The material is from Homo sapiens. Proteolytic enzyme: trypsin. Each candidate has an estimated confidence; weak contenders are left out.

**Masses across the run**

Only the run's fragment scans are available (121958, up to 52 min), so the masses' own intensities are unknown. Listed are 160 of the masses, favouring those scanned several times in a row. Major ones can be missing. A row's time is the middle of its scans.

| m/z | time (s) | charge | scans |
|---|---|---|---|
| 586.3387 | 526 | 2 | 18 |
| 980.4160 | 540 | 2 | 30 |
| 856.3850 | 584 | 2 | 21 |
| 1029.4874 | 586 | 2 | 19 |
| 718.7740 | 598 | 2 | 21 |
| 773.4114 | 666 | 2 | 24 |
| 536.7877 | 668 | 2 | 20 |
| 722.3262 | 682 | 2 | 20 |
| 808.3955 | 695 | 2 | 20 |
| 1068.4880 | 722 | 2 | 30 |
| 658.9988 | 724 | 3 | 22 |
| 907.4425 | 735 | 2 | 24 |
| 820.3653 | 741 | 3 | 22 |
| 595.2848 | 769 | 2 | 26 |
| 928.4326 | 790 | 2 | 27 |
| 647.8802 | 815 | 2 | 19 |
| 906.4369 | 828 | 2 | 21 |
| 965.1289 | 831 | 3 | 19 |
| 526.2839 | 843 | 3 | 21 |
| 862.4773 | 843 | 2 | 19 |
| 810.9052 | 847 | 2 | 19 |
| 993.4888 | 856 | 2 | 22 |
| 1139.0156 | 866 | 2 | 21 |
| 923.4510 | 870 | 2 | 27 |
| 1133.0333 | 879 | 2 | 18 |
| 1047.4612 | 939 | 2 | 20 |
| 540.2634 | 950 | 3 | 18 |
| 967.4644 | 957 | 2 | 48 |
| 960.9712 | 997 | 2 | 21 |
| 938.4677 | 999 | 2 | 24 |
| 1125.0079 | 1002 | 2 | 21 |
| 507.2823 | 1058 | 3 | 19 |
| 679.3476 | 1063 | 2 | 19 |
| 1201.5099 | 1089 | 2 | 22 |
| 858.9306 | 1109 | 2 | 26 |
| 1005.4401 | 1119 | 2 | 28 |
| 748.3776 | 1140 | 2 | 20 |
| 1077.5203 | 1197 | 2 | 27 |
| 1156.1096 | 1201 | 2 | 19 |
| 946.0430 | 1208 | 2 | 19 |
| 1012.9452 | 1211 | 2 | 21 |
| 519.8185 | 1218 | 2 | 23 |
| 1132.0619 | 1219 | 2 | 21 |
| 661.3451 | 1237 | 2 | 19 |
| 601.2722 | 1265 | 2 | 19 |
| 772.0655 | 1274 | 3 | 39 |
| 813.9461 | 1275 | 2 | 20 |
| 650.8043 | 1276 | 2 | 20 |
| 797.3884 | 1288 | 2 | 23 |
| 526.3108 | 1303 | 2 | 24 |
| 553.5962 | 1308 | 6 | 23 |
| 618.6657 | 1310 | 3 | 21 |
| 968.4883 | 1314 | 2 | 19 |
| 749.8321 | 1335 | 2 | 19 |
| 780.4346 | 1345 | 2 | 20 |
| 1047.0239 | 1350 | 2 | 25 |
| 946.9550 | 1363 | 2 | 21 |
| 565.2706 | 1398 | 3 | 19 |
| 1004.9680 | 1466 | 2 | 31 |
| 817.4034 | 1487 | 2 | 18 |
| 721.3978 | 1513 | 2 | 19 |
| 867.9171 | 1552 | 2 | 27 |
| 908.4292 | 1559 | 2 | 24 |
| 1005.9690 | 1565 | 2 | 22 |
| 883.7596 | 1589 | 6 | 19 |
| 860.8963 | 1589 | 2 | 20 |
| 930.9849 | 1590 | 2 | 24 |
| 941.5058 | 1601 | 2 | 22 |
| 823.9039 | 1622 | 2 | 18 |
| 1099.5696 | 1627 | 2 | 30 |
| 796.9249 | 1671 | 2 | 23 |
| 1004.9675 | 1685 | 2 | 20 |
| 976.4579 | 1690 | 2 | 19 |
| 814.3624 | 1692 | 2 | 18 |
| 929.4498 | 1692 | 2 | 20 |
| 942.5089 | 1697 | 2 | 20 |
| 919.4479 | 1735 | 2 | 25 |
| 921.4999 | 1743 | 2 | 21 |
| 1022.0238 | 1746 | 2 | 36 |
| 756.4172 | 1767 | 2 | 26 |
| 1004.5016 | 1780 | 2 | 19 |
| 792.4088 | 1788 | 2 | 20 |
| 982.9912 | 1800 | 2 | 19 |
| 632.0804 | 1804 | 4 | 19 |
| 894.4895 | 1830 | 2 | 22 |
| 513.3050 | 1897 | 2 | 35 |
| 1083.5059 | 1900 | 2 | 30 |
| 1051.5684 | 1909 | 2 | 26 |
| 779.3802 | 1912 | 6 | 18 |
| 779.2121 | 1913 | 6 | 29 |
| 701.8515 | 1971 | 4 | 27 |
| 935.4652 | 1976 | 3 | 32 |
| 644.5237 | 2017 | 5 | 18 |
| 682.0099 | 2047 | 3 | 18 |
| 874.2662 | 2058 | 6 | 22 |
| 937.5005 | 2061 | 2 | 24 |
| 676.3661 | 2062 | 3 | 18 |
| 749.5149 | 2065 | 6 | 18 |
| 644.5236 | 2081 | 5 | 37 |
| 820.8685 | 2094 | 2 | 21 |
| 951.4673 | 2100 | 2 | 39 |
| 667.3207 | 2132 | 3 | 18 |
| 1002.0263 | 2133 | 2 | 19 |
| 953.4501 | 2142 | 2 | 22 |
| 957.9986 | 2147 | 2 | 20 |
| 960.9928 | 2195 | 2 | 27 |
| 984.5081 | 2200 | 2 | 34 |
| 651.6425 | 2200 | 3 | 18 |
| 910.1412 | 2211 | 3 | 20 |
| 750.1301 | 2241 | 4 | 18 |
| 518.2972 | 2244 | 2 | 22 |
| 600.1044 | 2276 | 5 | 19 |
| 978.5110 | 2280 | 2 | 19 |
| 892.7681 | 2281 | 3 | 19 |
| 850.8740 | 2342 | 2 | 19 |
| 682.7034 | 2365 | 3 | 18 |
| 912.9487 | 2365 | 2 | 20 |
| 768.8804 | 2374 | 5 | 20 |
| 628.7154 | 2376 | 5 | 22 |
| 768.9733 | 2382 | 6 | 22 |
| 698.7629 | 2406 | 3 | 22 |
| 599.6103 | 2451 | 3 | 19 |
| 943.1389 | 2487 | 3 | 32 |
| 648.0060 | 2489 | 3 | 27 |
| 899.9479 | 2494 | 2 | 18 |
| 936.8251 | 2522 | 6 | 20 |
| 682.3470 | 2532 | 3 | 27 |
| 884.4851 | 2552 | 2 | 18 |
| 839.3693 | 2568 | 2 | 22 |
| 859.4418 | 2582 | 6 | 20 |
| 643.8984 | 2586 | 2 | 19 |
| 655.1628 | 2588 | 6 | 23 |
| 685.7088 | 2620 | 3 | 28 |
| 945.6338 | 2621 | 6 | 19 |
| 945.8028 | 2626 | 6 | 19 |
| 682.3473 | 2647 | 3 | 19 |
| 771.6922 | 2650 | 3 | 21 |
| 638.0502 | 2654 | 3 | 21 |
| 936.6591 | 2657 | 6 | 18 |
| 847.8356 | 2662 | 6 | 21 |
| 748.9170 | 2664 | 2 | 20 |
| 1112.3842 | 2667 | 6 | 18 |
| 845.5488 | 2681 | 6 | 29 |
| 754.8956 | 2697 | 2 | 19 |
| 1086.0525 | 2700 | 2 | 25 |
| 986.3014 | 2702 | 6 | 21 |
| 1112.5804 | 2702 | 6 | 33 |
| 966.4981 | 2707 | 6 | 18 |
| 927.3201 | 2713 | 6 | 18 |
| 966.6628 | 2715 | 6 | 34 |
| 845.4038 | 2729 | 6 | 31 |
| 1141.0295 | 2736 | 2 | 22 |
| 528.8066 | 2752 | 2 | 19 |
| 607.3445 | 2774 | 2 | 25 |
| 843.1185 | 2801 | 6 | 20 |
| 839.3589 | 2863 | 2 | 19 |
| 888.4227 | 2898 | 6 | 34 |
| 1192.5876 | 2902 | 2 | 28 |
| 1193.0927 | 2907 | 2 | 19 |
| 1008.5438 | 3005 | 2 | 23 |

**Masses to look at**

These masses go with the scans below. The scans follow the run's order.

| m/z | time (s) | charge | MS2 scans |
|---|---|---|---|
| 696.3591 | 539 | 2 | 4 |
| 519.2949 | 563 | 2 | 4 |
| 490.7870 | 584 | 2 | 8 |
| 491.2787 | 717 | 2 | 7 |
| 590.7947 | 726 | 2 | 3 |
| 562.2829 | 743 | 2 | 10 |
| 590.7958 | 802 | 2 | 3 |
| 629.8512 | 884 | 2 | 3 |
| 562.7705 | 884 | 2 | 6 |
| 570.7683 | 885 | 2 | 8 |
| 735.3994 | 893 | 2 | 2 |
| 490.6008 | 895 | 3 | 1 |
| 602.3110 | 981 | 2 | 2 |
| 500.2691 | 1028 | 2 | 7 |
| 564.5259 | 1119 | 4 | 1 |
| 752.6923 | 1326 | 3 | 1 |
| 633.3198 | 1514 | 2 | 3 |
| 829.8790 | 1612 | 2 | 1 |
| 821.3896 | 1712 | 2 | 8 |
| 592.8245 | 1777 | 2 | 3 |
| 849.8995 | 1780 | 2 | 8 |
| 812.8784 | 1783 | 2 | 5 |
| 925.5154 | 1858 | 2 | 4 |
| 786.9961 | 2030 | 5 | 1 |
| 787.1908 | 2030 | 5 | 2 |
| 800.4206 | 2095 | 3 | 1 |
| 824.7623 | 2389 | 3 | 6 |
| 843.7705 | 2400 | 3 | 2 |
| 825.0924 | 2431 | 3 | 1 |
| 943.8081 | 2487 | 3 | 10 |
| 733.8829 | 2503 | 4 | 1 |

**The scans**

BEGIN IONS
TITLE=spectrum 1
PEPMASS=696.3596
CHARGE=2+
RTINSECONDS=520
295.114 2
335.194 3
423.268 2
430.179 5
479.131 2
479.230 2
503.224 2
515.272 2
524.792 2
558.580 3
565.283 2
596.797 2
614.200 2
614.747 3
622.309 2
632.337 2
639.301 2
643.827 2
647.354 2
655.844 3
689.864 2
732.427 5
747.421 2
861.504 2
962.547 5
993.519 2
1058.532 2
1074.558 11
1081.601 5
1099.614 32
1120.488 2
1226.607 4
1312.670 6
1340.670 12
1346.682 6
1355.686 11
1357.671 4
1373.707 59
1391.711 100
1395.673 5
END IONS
Plausible peptides:
1. EYHTEK[Carbamidomethyl]LVTSK (very low)
2. EYHTE[Carbamidomethyl]KLVTSK (very low)
The doubt is over which residue is modified.
Assigned peaks, assuming the first:
y3	335.194
y7	861.504
y8	962.547
y9	1099.614
b3	430.179
y9-H2O	1081.601

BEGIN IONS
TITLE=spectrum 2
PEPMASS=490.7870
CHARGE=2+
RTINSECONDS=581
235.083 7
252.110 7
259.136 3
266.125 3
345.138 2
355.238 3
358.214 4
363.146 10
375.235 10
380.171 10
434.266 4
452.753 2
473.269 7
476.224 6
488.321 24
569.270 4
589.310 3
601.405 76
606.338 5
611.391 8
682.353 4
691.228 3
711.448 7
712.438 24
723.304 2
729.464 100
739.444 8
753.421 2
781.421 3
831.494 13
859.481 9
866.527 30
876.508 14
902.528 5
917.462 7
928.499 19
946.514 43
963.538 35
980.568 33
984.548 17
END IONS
Plausible peptides:
1. NHQLIVTR (high)
Assigned peaks:
y3	375.235
y4	488.321
y5	601.405
y6	729.464
y7	866.527
b2	252.110
b3	380.171
b5	606.338
y3-NH3	358.214
y6-H2O	711.448
y6-NH3	712.438
b2-NH3	235.083
b3-NH3	363.146
b4-NH3	476.224
b5-NH3	589.310
prec	980.568
internal HQ	266.125
internal QLI	355.238

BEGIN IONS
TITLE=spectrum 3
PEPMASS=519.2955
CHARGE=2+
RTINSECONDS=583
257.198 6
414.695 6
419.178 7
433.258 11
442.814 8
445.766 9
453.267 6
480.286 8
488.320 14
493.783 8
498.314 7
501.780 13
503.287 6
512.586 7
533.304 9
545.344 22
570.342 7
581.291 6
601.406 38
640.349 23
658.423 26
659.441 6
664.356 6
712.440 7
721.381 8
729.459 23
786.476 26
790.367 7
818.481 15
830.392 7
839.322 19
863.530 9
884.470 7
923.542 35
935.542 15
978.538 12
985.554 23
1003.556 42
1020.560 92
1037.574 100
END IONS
Relative to scan 2, this peptide measures about 57.02 Da heavier. Recurring here: that scan's y4, y5 and y6. Moved by the same mass: scan 2's y7 to 923.542.
Plausible peptides:
1. NH[Carbamidomethyl]QLIVTR (low)
2. [Carbamidomethyl]-NHQLIVTR (very low)
The doubt is over which residue is modified.
Assigned peaks, assuming the first:
y4	488.320
y5	601.406
y6	729.459
y7	923.542
y6-NH3	712.440
y7-H2O++	453.267
b3-H2O	419.178

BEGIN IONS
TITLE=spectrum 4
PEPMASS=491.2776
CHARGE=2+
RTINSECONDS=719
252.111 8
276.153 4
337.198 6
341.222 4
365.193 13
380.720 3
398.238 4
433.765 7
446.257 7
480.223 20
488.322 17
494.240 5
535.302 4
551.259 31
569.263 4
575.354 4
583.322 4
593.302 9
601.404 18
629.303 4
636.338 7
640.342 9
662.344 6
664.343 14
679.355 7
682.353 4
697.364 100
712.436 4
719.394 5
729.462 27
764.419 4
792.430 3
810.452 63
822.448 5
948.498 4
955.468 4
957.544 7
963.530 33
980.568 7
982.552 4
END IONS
Plausible peptides:
1. N[Deamidated]HQLIVTR (low)
Assigned peaks:
y4	488.322
y5	601.404
y6	729.462
y7++	433.765
b4	494.240
y6-NH3	712.436

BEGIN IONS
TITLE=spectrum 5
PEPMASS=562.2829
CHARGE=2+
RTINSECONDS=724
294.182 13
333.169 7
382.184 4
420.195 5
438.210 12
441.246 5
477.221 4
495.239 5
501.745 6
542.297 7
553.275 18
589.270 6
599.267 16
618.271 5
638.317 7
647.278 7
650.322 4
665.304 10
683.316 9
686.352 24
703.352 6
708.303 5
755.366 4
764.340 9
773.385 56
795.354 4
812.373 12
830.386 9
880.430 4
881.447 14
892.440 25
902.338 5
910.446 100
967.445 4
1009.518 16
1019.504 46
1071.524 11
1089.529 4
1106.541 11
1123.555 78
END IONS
Plausible peptides:
1. NVHSGSTFFK (high)
Assigned peaks:
y2	294.182
y3	441.246
y4	542.297
y6	686.352
y7	773.385
y8	910.446
y9	1009.518
b4	438.210
b5	495.239
b7	683.316
b8	830.386
y7-H2O	755.366
y8-H2O	892.440
b3-H2O	333.169
b4-H2O	420.195
b5-H2O	477.221
b7-H2O	665.304
b8-H2O	812.373
prec-H2O++	553.275
prec	1123.555

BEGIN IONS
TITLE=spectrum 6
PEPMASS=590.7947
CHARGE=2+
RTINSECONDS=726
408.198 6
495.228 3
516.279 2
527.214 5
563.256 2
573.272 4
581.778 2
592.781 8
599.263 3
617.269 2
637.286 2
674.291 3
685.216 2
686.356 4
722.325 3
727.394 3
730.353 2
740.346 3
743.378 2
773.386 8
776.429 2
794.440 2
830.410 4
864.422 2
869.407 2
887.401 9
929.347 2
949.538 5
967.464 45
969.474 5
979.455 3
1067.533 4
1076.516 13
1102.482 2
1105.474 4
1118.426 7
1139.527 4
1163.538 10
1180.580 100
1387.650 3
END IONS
Compared with scan 5, this peptide measures about 57.02 Da heavier. Recurring here: that scan's y6 and y7. Moved by the same mass: scan 5's b4 to 495.228, b7 to 740.346, b8 to 887.401, y8 to 967.464.
Plausible peptides:
1. NVH[Carbamidomethyl]SGSTFFK (medium)
Assigned peaks:
y6	686.356
y7	773.386
y8	967.464
b3	408.198
b4	495.228
b7	740.346
b8	887.401
b7-H2O	722.325
b8-H2O	869.407
prec-H2O++	581.778
prec	1180.580

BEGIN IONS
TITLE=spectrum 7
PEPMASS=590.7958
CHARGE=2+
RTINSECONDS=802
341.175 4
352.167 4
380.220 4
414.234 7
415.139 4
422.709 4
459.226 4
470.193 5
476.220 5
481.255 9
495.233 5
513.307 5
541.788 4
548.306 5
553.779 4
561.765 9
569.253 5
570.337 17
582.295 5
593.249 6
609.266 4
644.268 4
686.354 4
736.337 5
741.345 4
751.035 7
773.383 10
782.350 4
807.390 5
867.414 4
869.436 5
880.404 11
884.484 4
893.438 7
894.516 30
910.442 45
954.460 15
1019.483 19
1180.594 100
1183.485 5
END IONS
Plausible peptides:
1. [Carbamidomethyl]-NVHSGSTFFK (very low)
Assigned peaks:
y6	686.354
y7	773.383
y8	910.442
b4	495.233

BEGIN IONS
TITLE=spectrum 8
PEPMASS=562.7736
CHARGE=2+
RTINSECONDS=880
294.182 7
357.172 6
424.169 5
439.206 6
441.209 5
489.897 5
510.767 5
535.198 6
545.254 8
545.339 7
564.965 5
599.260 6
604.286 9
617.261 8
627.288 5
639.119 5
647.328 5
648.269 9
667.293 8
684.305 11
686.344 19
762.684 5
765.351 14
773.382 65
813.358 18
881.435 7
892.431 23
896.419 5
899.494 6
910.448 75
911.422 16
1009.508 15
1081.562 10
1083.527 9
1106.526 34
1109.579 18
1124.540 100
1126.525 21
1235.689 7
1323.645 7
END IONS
Compared with scan 5, this peptide measures about 0.98 Da heavier. The peaks in common include that scan's y2, y6, y7, y8 and y9. Moved by the same mass: that scan's b7 to 684.305.
Plausible peptides:
1. N[Deamidated]VHSGSTFFK (high)
Assigned peaks:
y2	294.182
y6	686.344
y7	773.382
y8	910.448
y9	1009.508
b7	684.305
y8-H2O	892.431
b8-H2O	813.358
prec	1124.540

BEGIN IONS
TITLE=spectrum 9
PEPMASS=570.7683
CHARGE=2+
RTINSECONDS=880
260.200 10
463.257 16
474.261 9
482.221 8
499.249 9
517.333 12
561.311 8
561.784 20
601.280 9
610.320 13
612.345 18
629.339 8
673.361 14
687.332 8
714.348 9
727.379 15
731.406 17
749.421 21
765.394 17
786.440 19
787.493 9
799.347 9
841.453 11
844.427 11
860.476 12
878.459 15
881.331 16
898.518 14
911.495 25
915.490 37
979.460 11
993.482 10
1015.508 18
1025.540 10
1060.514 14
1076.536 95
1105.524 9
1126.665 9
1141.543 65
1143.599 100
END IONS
Plausible peptides:
1. M[Oxidation]DETMKELK (fairly high)
Assigned peaks:
y2	260.200
y4	517.333
y6	749.421
y7	878.459
y8	993.482
b7	881.331
y6-H2O	731.406

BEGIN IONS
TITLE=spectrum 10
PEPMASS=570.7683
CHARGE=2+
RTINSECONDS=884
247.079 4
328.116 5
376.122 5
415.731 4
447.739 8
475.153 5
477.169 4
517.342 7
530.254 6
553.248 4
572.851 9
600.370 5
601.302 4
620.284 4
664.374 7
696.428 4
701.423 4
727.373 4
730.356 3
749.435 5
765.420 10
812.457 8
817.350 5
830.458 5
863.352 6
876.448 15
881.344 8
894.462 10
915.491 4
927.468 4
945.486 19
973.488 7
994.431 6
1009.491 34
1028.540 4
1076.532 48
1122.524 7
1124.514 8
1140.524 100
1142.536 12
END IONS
Plausible peptides:
1. MDETM[Oxidation]KELK (high)
Assigned peaks:
y4	517.342
y5	664.374
y6	765.420
y7	894.462
y7++	447.739
y8	1009.491
b2	247.079
b3	376.122
b4	477.169
b7	881.344
b8	994.431
y6-CH4SO	701.423
y7-H2O	876.448
b7-CH4SO	817.350

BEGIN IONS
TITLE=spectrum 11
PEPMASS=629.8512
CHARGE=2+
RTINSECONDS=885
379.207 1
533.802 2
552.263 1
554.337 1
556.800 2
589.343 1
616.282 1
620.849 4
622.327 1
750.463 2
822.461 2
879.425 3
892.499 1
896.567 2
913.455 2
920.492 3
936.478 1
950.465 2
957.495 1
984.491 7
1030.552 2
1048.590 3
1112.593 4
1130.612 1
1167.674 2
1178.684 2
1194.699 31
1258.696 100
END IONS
Plausible peptides:
1. SGM[Oxidation]APRPSLAKK (fairly high)
Assigned peaks:
y8	896.567
b6	616.282
b9	913.455
b10	984.491
b11	1112.593
b11++	556.800
b10-CH4SO	920.492
b11-CH4SO	1048.590
prec-H2O++	620.849
prec	1258.696

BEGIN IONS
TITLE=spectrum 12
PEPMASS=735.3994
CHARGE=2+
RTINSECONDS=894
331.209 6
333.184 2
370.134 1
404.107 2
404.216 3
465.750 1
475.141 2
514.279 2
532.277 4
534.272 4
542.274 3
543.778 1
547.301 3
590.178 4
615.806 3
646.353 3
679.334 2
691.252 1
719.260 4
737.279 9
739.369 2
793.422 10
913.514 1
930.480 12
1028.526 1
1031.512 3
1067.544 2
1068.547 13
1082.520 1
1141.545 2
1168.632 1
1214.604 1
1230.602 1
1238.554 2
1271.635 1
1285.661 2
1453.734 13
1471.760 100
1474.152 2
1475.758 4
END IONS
Plausible peptides:
1. ALSLGDKTHPQFR (medium)
Assigned peaks:
y4	547.301
y7	913.514
y8	1028.526
y11	1285.661
y9-H2O	1067.544
y9-H2O++	534.272

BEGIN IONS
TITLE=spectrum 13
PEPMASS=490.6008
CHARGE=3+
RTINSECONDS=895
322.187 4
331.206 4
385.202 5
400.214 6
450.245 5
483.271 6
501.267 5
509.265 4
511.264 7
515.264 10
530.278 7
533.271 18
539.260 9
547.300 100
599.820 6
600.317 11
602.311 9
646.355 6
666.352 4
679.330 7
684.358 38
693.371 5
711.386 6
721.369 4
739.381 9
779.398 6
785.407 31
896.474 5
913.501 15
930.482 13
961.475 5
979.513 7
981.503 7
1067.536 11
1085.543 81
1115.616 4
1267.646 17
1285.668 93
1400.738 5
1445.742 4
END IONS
Plausible peptides:
1. ALSLGDKTHPQFR (high)
Assigned peaks:
y2	322.187
y3	450.245
y4	547.300
y5	684.358
y6	785.407
y7	913.501
y9	1085.543
y10++	599.820
y10+++	400.214
y11	1285.668
y4-NH3	530.278
y7-NH3	896.474
y9-H2O	1067.536
y11-H2O	1267.646

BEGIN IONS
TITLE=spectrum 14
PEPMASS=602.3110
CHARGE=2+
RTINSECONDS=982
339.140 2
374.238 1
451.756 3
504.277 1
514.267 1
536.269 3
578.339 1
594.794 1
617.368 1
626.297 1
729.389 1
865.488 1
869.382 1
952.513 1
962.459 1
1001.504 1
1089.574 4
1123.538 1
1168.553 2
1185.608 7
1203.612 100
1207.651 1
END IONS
Plausible peptides:
1. GGHSSSLFGNIK (fairly high)
Assigned peaks:
y3	374.238
y5	578.339
y8	865.488
y9	952.513
y10	1089.574
b4	339.140
b7	626.297
prec	1203.612

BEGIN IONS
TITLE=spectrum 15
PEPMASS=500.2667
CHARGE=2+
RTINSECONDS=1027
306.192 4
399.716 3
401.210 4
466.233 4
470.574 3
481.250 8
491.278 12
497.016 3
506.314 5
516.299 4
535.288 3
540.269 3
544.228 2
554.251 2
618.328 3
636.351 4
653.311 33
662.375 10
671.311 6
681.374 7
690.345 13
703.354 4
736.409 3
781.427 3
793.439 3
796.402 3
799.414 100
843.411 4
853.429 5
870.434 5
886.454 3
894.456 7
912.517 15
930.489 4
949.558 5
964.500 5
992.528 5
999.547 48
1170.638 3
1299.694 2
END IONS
Plausible peptides:
1. SLHT[Dehydrated]LFGDK (medium)
2. S[Dehydrated]LHTLFGDK (very low)
The doubt is over which residue is modified.
Assigned peaks, assuming the first:
y4	466.233
y7	799.414
b6	681.374
b8	853.429
b5-H2O	516.299

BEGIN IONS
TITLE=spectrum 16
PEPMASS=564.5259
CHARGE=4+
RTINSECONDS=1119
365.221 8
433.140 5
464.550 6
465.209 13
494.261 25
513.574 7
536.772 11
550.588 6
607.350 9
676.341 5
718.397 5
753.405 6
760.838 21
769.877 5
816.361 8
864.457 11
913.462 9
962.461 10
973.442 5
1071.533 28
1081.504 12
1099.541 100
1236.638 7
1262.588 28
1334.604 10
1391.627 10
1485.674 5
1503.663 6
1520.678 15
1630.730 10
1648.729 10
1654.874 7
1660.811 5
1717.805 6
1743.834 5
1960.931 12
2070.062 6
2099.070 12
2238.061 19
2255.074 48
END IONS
Plausible peptides:
1. GEKNFRTEHYEEQIEAFK (fairly high)
Assigned peaks:
y3	365.221
y4	494.261
y5	607.350
y7	864.457
b8	962.461
b9	1099.541
b10	1262.588
b11	1391.627
b11+++	464.550
b12	1520.678
b12++	760.838
b13	1648.729
b9-H2O	1081.504
b12-NH3	1503.663
b13-H2O	1630.730
b13-NH3++	816.361
b14-H2O	1743.834
a9	1071.533
prec	2255.074

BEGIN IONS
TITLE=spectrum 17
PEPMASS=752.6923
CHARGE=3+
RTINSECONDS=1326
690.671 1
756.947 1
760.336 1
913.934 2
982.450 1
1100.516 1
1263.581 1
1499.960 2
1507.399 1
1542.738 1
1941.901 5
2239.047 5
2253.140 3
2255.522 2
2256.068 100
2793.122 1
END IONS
Plausible peptides:
1. GEKN[Deamidated]FRTEHYEEQIEAFK (low)
Assigned peaks:
y14++	913.934
y15	1941.901
y16+++	690.671
b9	1100.516
b10	1263.581
prec	2256.068

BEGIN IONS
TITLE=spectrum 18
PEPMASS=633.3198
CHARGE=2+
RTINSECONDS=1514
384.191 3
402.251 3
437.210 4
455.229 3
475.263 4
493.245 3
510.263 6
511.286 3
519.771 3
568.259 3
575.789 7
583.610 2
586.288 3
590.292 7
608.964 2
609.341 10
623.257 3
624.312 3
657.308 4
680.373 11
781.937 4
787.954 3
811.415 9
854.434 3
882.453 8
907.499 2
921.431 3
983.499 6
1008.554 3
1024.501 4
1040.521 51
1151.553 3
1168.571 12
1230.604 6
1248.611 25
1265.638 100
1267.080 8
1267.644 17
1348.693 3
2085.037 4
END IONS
Plausible peptides:
1. PQGTAMAVSTFR (high)
Assigned peaks:
y4	510.263
y5	609.341
y6	680.373
y7	811.415
y8	882.453
y9	983.499
y10	1040.521
y11	1168.571
b4	384.191
b5	455.229
b7	657.308
y4-NH3	493.245
y11-NH3	1151.553
y11-H2O++	575.789
b5-H2O	437.210
b6-H2O	568.259
prec-H2O++	624.312
prec	1265.638

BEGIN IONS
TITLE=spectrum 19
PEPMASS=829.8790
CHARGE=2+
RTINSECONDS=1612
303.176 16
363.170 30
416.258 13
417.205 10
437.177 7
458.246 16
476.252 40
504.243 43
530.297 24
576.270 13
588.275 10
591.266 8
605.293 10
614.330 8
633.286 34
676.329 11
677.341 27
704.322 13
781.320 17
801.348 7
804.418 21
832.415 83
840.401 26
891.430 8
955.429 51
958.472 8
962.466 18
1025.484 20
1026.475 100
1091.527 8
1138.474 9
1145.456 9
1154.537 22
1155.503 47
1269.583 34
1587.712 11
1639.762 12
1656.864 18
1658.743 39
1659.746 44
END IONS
Plausible peptides:
1. AGDFLEAN[Deamidated]YM[Oxidation]NLQR (high)
Assigned peaks:
y2	303.176
y3	416.258
y4	530.297
y5	677.341
y6	840.401
y7	955.429
y8	1026.475
y9	1155.503
y13	1587.712
b5	504.243
b6	633.286
b7	704.322
y7-CH4SO	891.430
y8-CH4SO	962.466
y9-NH3	1138.474
b8-H2O	801.348
a5	476.252
a6	605.293
a7	676.329
prec	1658.743
prec isotope	1659.746

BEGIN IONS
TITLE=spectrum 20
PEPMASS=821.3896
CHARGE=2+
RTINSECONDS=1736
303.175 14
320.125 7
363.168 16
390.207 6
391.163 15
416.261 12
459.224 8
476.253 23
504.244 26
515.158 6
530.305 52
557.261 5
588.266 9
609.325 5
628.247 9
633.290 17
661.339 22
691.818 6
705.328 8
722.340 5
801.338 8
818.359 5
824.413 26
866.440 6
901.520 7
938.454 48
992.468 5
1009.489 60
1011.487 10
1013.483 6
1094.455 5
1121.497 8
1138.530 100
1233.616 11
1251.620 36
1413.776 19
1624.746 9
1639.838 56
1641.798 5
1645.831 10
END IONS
Relative to scan 19, the neutral mass is about 16.98 Da lighter. Shared peaks include scan 19's b5, b6, y2, y3 and y4. Moved by the same mass: that scan's y7 to 938.454, y8 to 1009.489, y9 to 1138.530.
Plausible peptides:
1. AGDFLEANYMNLQR (high)
Assigned peaks:
y2	303.175
y3	416.261
y4	530.305
y5	661.339
y6	824.413
y7	938.454
y8	1009.489
y9	1138.530
y10	1251.620
b4	391.163
b5	504.244
b6	633.290
b8	818.359
y8-NH3	992.468
y9-NH3	1121.497
y10-H2O	1233.616
b8-NH3	801.338
b10-H2O	1094.455
a4	363.168
a5	476.253
internal GDF	320.125

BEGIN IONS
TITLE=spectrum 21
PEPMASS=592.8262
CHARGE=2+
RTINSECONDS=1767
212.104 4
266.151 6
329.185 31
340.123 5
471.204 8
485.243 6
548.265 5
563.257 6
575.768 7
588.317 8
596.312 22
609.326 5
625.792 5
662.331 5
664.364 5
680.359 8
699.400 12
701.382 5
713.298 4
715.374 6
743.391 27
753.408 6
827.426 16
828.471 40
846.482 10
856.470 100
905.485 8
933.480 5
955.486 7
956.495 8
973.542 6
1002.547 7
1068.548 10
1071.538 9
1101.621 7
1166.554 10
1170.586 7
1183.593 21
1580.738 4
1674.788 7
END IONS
Plausible peptides:
1. IRPNDFIPNV (medium)
Assigned peaks:
y3	329.185
y9	1071.538
b5	596.312
b6	743.391
b7	856.470
a7	828.471

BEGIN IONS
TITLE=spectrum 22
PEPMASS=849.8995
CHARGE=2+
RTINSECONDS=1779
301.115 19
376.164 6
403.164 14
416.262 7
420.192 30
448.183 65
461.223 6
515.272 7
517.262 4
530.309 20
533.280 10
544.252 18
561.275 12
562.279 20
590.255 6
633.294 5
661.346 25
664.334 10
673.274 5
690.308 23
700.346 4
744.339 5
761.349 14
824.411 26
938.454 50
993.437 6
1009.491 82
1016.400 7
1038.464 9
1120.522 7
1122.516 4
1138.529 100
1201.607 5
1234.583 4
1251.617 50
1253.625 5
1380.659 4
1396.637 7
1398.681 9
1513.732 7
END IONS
Relative to scan 20, the neutral mass is about 57.02 Da heavier. The peaks in common include scan 20's y3, y4, y5, y6, y7, y8, y9 and y10. Shifted by that mass: that scan's b4 to 448.183, b5 to 561.275, b6 to 690.308.
Plausible peptides:
1. [Carbamidomethyl]-AGDFLEANYMNLQR (medium)
Assigned peaks:
y3	416.262
y4	530.309
y5	661.346
y6	824.411
y7	938.454
y8	1009.491
y9	1138.529
y10	1251.617
y11	1398.681
y12	1513.732
b3	301.115
b4	448.183
b5	561.275
b6	690.308
b7	761.349
b9	1038.464
b12	1396.637
y7-NH3++	461.223
y9-H2O	1120.522
y10-NH3	1234.583
a4	420.192

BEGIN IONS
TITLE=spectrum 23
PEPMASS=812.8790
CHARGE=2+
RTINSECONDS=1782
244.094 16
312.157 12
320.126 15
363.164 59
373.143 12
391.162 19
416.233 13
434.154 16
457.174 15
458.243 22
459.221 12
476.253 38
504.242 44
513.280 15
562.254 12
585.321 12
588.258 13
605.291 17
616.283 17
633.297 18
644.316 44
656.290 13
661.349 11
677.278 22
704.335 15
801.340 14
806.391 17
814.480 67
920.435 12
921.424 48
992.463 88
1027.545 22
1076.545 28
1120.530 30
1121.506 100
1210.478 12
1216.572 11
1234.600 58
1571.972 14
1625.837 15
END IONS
Plausible peptides:
1. AGDFLEANYMN[Ammonia-loss]LQR (low)
2. AGDFLEANYMNLQ[Ammonia-loss]R (very low)
3. AGDFLEAN[Ammonia-loss]YMNLQR (very low)
The doubt is over which residue is modified.
Assigned peaks, assuming the first:
y4	513.280
y5	644.316
y7	921.424
y8	992.463
y9	1121.506
y10	1234.600
b3	244.094
b4	391.162
b5	504.242
b6	633.297
b7	704.335
y10-H2O	1216.572
b8-NH3	801.340
a4	363.164
a5	476.253
a6	605.291
internal GDF	320.126

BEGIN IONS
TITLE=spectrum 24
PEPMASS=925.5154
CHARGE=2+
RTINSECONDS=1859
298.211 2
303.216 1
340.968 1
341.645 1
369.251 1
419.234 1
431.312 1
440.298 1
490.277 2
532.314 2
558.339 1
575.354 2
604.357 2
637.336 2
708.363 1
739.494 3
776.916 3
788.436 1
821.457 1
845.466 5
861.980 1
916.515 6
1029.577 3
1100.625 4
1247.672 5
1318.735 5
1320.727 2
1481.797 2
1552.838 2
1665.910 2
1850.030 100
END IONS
Plausible peptides:
1. ALLAYAFALAGNQDKRK (high)
Assigned peaks:
y2	303.216
y3	431.312
y6	788.436
y7	845.466
y9	1029.577
y10	1100.625
y11	1247.672
y12	1318.735
y13	1481.797
y14	1552.838
y14++	776.916
y15	1665.910
b3	298.211
b4	369.251
b5	532.314
b8	821.457
prec-H2O++	916.515
prec	1850.030

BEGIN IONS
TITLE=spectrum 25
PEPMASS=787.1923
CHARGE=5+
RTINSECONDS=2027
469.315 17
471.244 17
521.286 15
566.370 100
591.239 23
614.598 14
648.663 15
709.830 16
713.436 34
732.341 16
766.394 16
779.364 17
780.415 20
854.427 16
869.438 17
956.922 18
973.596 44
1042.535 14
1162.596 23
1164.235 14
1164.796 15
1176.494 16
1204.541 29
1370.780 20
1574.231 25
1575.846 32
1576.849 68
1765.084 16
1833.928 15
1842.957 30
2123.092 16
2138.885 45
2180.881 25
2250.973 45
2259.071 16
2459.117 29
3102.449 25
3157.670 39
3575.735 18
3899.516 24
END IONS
Plausible peptides:
1. C[Carbamidomethyl]PEPKSC[Carbamidomethyl]DTPPPC[Carbamidomethyl]PRC[Carbamidomethyl]PAPELLGGPSVFLFPPKPK via the M+2 peak (low)
Assigned peaks:
y4	469.315
y5	566.370
y6	713.436
y8	973.596
y13	1370.780

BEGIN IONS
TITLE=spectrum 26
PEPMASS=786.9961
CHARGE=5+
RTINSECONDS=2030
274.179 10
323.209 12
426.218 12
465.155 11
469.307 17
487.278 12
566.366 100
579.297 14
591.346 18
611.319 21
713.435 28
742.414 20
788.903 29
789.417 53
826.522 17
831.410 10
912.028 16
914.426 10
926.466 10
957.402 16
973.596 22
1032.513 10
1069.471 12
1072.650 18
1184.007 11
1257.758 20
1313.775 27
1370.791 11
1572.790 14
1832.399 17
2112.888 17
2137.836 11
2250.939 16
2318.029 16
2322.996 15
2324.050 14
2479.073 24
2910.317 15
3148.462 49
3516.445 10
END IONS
Plausible peptides:
1. C[Carbamidomethyl]PEPKSC[Carbamidomethyl]DTPPPC[Carbamidomethyl]PRC[Carbamidomethyl]PAPELLGGPSVFLFPPKPK via the M+1 peak (fairly high)
Assigned peaks:
y4	469.307
y5	566.366
y6	713.435
y7	826.522
y8	973.596
y9	1072.650
y12	1313.775
y13	1370.791
y17++	912.028
internal PPK	323.209

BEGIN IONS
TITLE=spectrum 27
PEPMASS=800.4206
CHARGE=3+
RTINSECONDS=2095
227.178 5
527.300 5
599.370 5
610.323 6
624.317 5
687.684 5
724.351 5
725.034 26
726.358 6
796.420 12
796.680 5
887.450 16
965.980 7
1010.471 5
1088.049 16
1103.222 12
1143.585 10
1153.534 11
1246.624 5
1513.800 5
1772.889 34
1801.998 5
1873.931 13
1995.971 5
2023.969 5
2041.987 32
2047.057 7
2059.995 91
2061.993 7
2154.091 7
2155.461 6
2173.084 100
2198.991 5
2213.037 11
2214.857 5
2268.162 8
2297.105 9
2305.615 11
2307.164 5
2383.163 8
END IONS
Plausible peptides:
1. ILLQ[Deamidated]GTPVAQMTEDAVDAERLK (medium)
Assigned peaks:
y11	1246.624
y16	1772.889
y17	1873.931
y18++	965.980
y19	2059.995
y20	2173.084
y20+++	725.034
y21++	1143.585
b2	227.178
y19-H2O	2041.987
y21-H2O	2268.162

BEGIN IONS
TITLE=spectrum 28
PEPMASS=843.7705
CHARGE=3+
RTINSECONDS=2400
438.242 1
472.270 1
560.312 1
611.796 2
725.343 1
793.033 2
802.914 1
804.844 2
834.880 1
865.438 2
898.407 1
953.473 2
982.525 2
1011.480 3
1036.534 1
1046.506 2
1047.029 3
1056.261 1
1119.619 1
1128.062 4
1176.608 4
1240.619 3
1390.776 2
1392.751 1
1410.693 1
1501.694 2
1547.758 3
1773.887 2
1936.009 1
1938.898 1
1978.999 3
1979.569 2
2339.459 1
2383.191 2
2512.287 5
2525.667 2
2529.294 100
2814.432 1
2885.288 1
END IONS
Plausible peptides:
1. [Carbamidomethyl]-YRTDTGFLQTLGHNLFGIYQK (low)
2. YRTD[Carbamidomethyl]TGFLQTLGHNLFGIYQK (very low)
The doubt is over which residue is modified.
Assigned peaks, assuming the first:
y3	438.242
y8	982.525
y9++	560.312
y10	1176.608
b7	898.407
b8	1011.480
b10	1240.619
b12	1410.693
b13	1547.758
b17	1978.999
b19++	1128.062
b20	2383.191
b10-H2O++	611.796
prec	2529.294

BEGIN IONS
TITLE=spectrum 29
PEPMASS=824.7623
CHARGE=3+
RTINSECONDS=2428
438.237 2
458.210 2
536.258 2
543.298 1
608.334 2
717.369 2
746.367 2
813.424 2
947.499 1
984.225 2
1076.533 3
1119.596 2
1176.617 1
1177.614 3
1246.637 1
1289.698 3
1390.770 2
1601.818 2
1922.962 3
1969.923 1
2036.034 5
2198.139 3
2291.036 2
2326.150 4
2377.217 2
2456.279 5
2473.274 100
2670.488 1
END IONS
Plausible peptides:
1. YRTDTGFLQTLGHNLFGIYQK (fairly high)
Assigned peaks:
y3	438.237
y5	608.334
y9	1119.596
y10	1176.617
y11	1289.698
y12	1390.770
b19	2198.139
b20	2326.150

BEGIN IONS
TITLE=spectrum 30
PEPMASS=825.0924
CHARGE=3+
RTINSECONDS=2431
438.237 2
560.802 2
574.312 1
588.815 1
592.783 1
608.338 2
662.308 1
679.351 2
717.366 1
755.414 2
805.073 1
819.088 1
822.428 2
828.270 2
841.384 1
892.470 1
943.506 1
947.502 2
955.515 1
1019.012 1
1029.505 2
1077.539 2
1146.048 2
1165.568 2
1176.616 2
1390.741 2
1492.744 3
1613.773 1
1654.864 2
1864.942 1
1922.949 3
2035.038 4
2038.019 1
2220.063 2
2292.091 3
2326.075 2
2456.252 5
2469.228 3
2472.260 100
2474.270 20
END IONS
Plausible peptides:
1. YRTDTGFLQTLGHNLFGIYQK via the M+1 peak (low)
2. YRTDTGFLQ[Deamidated]TLGHNLFGIYQK (very low)
The 1 Da shift has two readings: isotope or deamidation.
Assigned peaks, assuming the first:
y3	438.237
y5	608.338
y6	755.414
y10	1176.616
y10++	588.815
y12	1390.741
b7	841.384
b16	1864.942
b18	2035.038
b10-H2O	1165.568
prec-NH3+++	819.088
prec	2472.260

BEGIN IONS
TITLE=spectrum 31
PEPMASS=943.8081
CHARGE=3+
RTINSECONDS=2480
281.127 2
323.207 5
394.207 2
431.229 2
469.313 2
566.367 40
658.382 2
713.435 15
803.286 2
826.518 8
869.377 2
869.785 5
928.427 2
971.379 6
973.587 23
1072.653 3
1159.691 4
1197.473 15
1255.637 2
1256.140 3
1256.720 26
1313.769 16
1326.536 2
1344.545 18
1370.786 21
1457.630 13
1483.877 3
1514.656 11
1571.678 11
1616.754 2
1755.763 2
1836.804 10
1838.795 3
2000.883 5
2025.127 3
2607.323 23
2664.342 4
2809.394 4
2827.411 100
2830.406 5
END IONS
Plausible peptides:
1. YGPPCPSCPAPEFLGGPSVFLFPPKPK (fairly high)
Assigned peaks:
y4	469.313
y5	566.367
y6	713.435
y7	826.518
y8	973.587
y9	1072.653
y10	1159.691
y12	1313.769
y13	1370.786
y14	1483.877
y19	2025.127
internal PPK	323.207
internal PSVF	431.229

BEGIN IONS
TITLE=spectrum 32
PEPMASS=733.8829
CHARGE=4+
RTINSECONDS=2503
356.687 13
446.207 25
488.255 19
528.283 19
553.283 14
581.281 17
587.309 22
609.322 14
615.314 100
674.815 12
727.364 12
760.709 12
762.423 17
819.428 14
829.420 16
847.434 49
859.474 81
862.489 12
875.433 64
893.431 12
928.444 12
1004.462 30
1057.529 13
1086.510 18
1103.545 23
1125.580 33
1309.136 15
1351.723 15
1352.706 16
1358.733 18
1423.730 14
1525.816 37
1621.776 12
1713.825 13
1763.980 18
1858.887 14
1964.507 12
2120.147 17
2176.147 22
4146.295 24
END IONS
Plausible peptides:
1. YYISKGAIVDQLGGDLNSTPLH[Carbamidomethyl]WATR (very low)
Assigned peaks:
y5	727.364
y9	1125.580
y11	1352.706
b6++	356.687
b12	1351.723

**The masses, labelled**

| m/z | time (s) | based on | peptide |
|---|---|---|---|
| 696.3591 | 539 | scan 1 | EYHTEK[Carbamidomethyl]LVTSK (only a guess) |
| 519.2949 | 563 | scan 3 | NH[Carbamidomethyl]QLIVTR (uncertain) |
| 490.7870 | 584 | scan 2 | NHQLIVTR |
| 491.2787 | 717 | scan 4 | N[Deamidated]HQLIVTR (only a guess) |
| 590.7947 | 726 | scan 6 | NVH[Carbamidomethyl]SGSTFFK (uncertain) |
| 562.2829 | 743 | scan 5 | NVHSGSTFFK |
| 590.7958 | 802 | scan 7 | [Carbamidomethyl]-NVHSGSTFFK (only a guess) |
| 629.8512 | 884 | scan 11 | SGM[Oxidation]APRPSLAKK |
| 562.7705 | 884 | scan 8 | N[Deamidated]VHSGSTFFK |
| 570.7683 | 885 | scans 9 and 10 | MDETM[Oxidation]KELK |
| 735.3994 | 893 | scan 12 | ALSLGDKTHPQFR (uncertain) |
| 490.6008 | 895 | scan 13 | ALSLGDKTHPQFR |
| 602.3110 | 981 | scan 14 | GGHSSSLFGNIK |
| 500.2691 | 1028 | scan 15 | SLHT[Dehydrated]LFGDK (uncertain) |
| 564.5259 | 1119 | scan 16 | GEKNFRTEHYEEQIEAFK |
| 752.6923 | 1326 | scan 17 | GEKN[Deamidated]FRTEHYEEQIEAFK (uncertain) |
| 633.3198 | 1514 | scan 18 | PQGTAMAVSTFR |
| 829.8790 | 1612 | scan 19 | AGDFLEAN[Deamidated]YM[Oxidation]NLQR |
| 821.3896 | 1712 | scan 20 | AGDFLEANYMNLQR |
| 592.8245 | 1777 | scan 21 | IRPNDFIPNV (uncertain) |
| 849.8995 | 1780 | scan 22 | [Carbamidomethyl]-AGDFLEANYMNLQR (uncertain) |
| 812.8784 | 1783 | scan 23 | AGDFLEANYMN[Ammonia-loss]LQR (only a guess) |
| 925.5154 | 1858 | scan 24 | ALLAYAFALAGNQDKRK |
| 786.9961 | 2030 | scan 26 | C[Carbamidomethyl]PEPKSC[Carbamidomethyl]DTPPPC[Carbamidomethyl]PRC[Carbamidomethyl]PAPELLGGPSVFLFPPKPK via the M+1 peak |
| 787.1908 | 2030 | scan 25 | C[Carbamidomethyl]PEPKSC[Carbamidomethyl]DTPPPC[Carbamidomethyl]PRC[Carbamidomethyl]PAPELLGGPSVFLFPPKPK via the M+2 peak (uncertain) |
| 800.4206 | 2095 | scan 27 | ILLQ[Deamidated]GTPVAQMTEDAVDAERLK (uncertain) |
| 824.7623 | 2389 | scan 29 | YRTDTGFLQTLGHNLFGIYQK |
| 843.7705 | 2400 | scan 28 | [Carbamidomethyl]-YRTDTGFLQTLGHNLFGIYQK (uncertain) |
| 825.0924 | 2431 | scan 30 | YRTDTGFLQTLGHNLFGIYQK via the M+1 peak (uncertain) |
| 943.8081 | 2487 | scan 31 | YGPPCPSCPAPEFLGGPSVFLFPPKPK |
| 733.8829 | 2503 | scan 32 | YYISKGAIVDQLGGDLNSTPLH[Carbamidomethyl]WATR (only a guess) |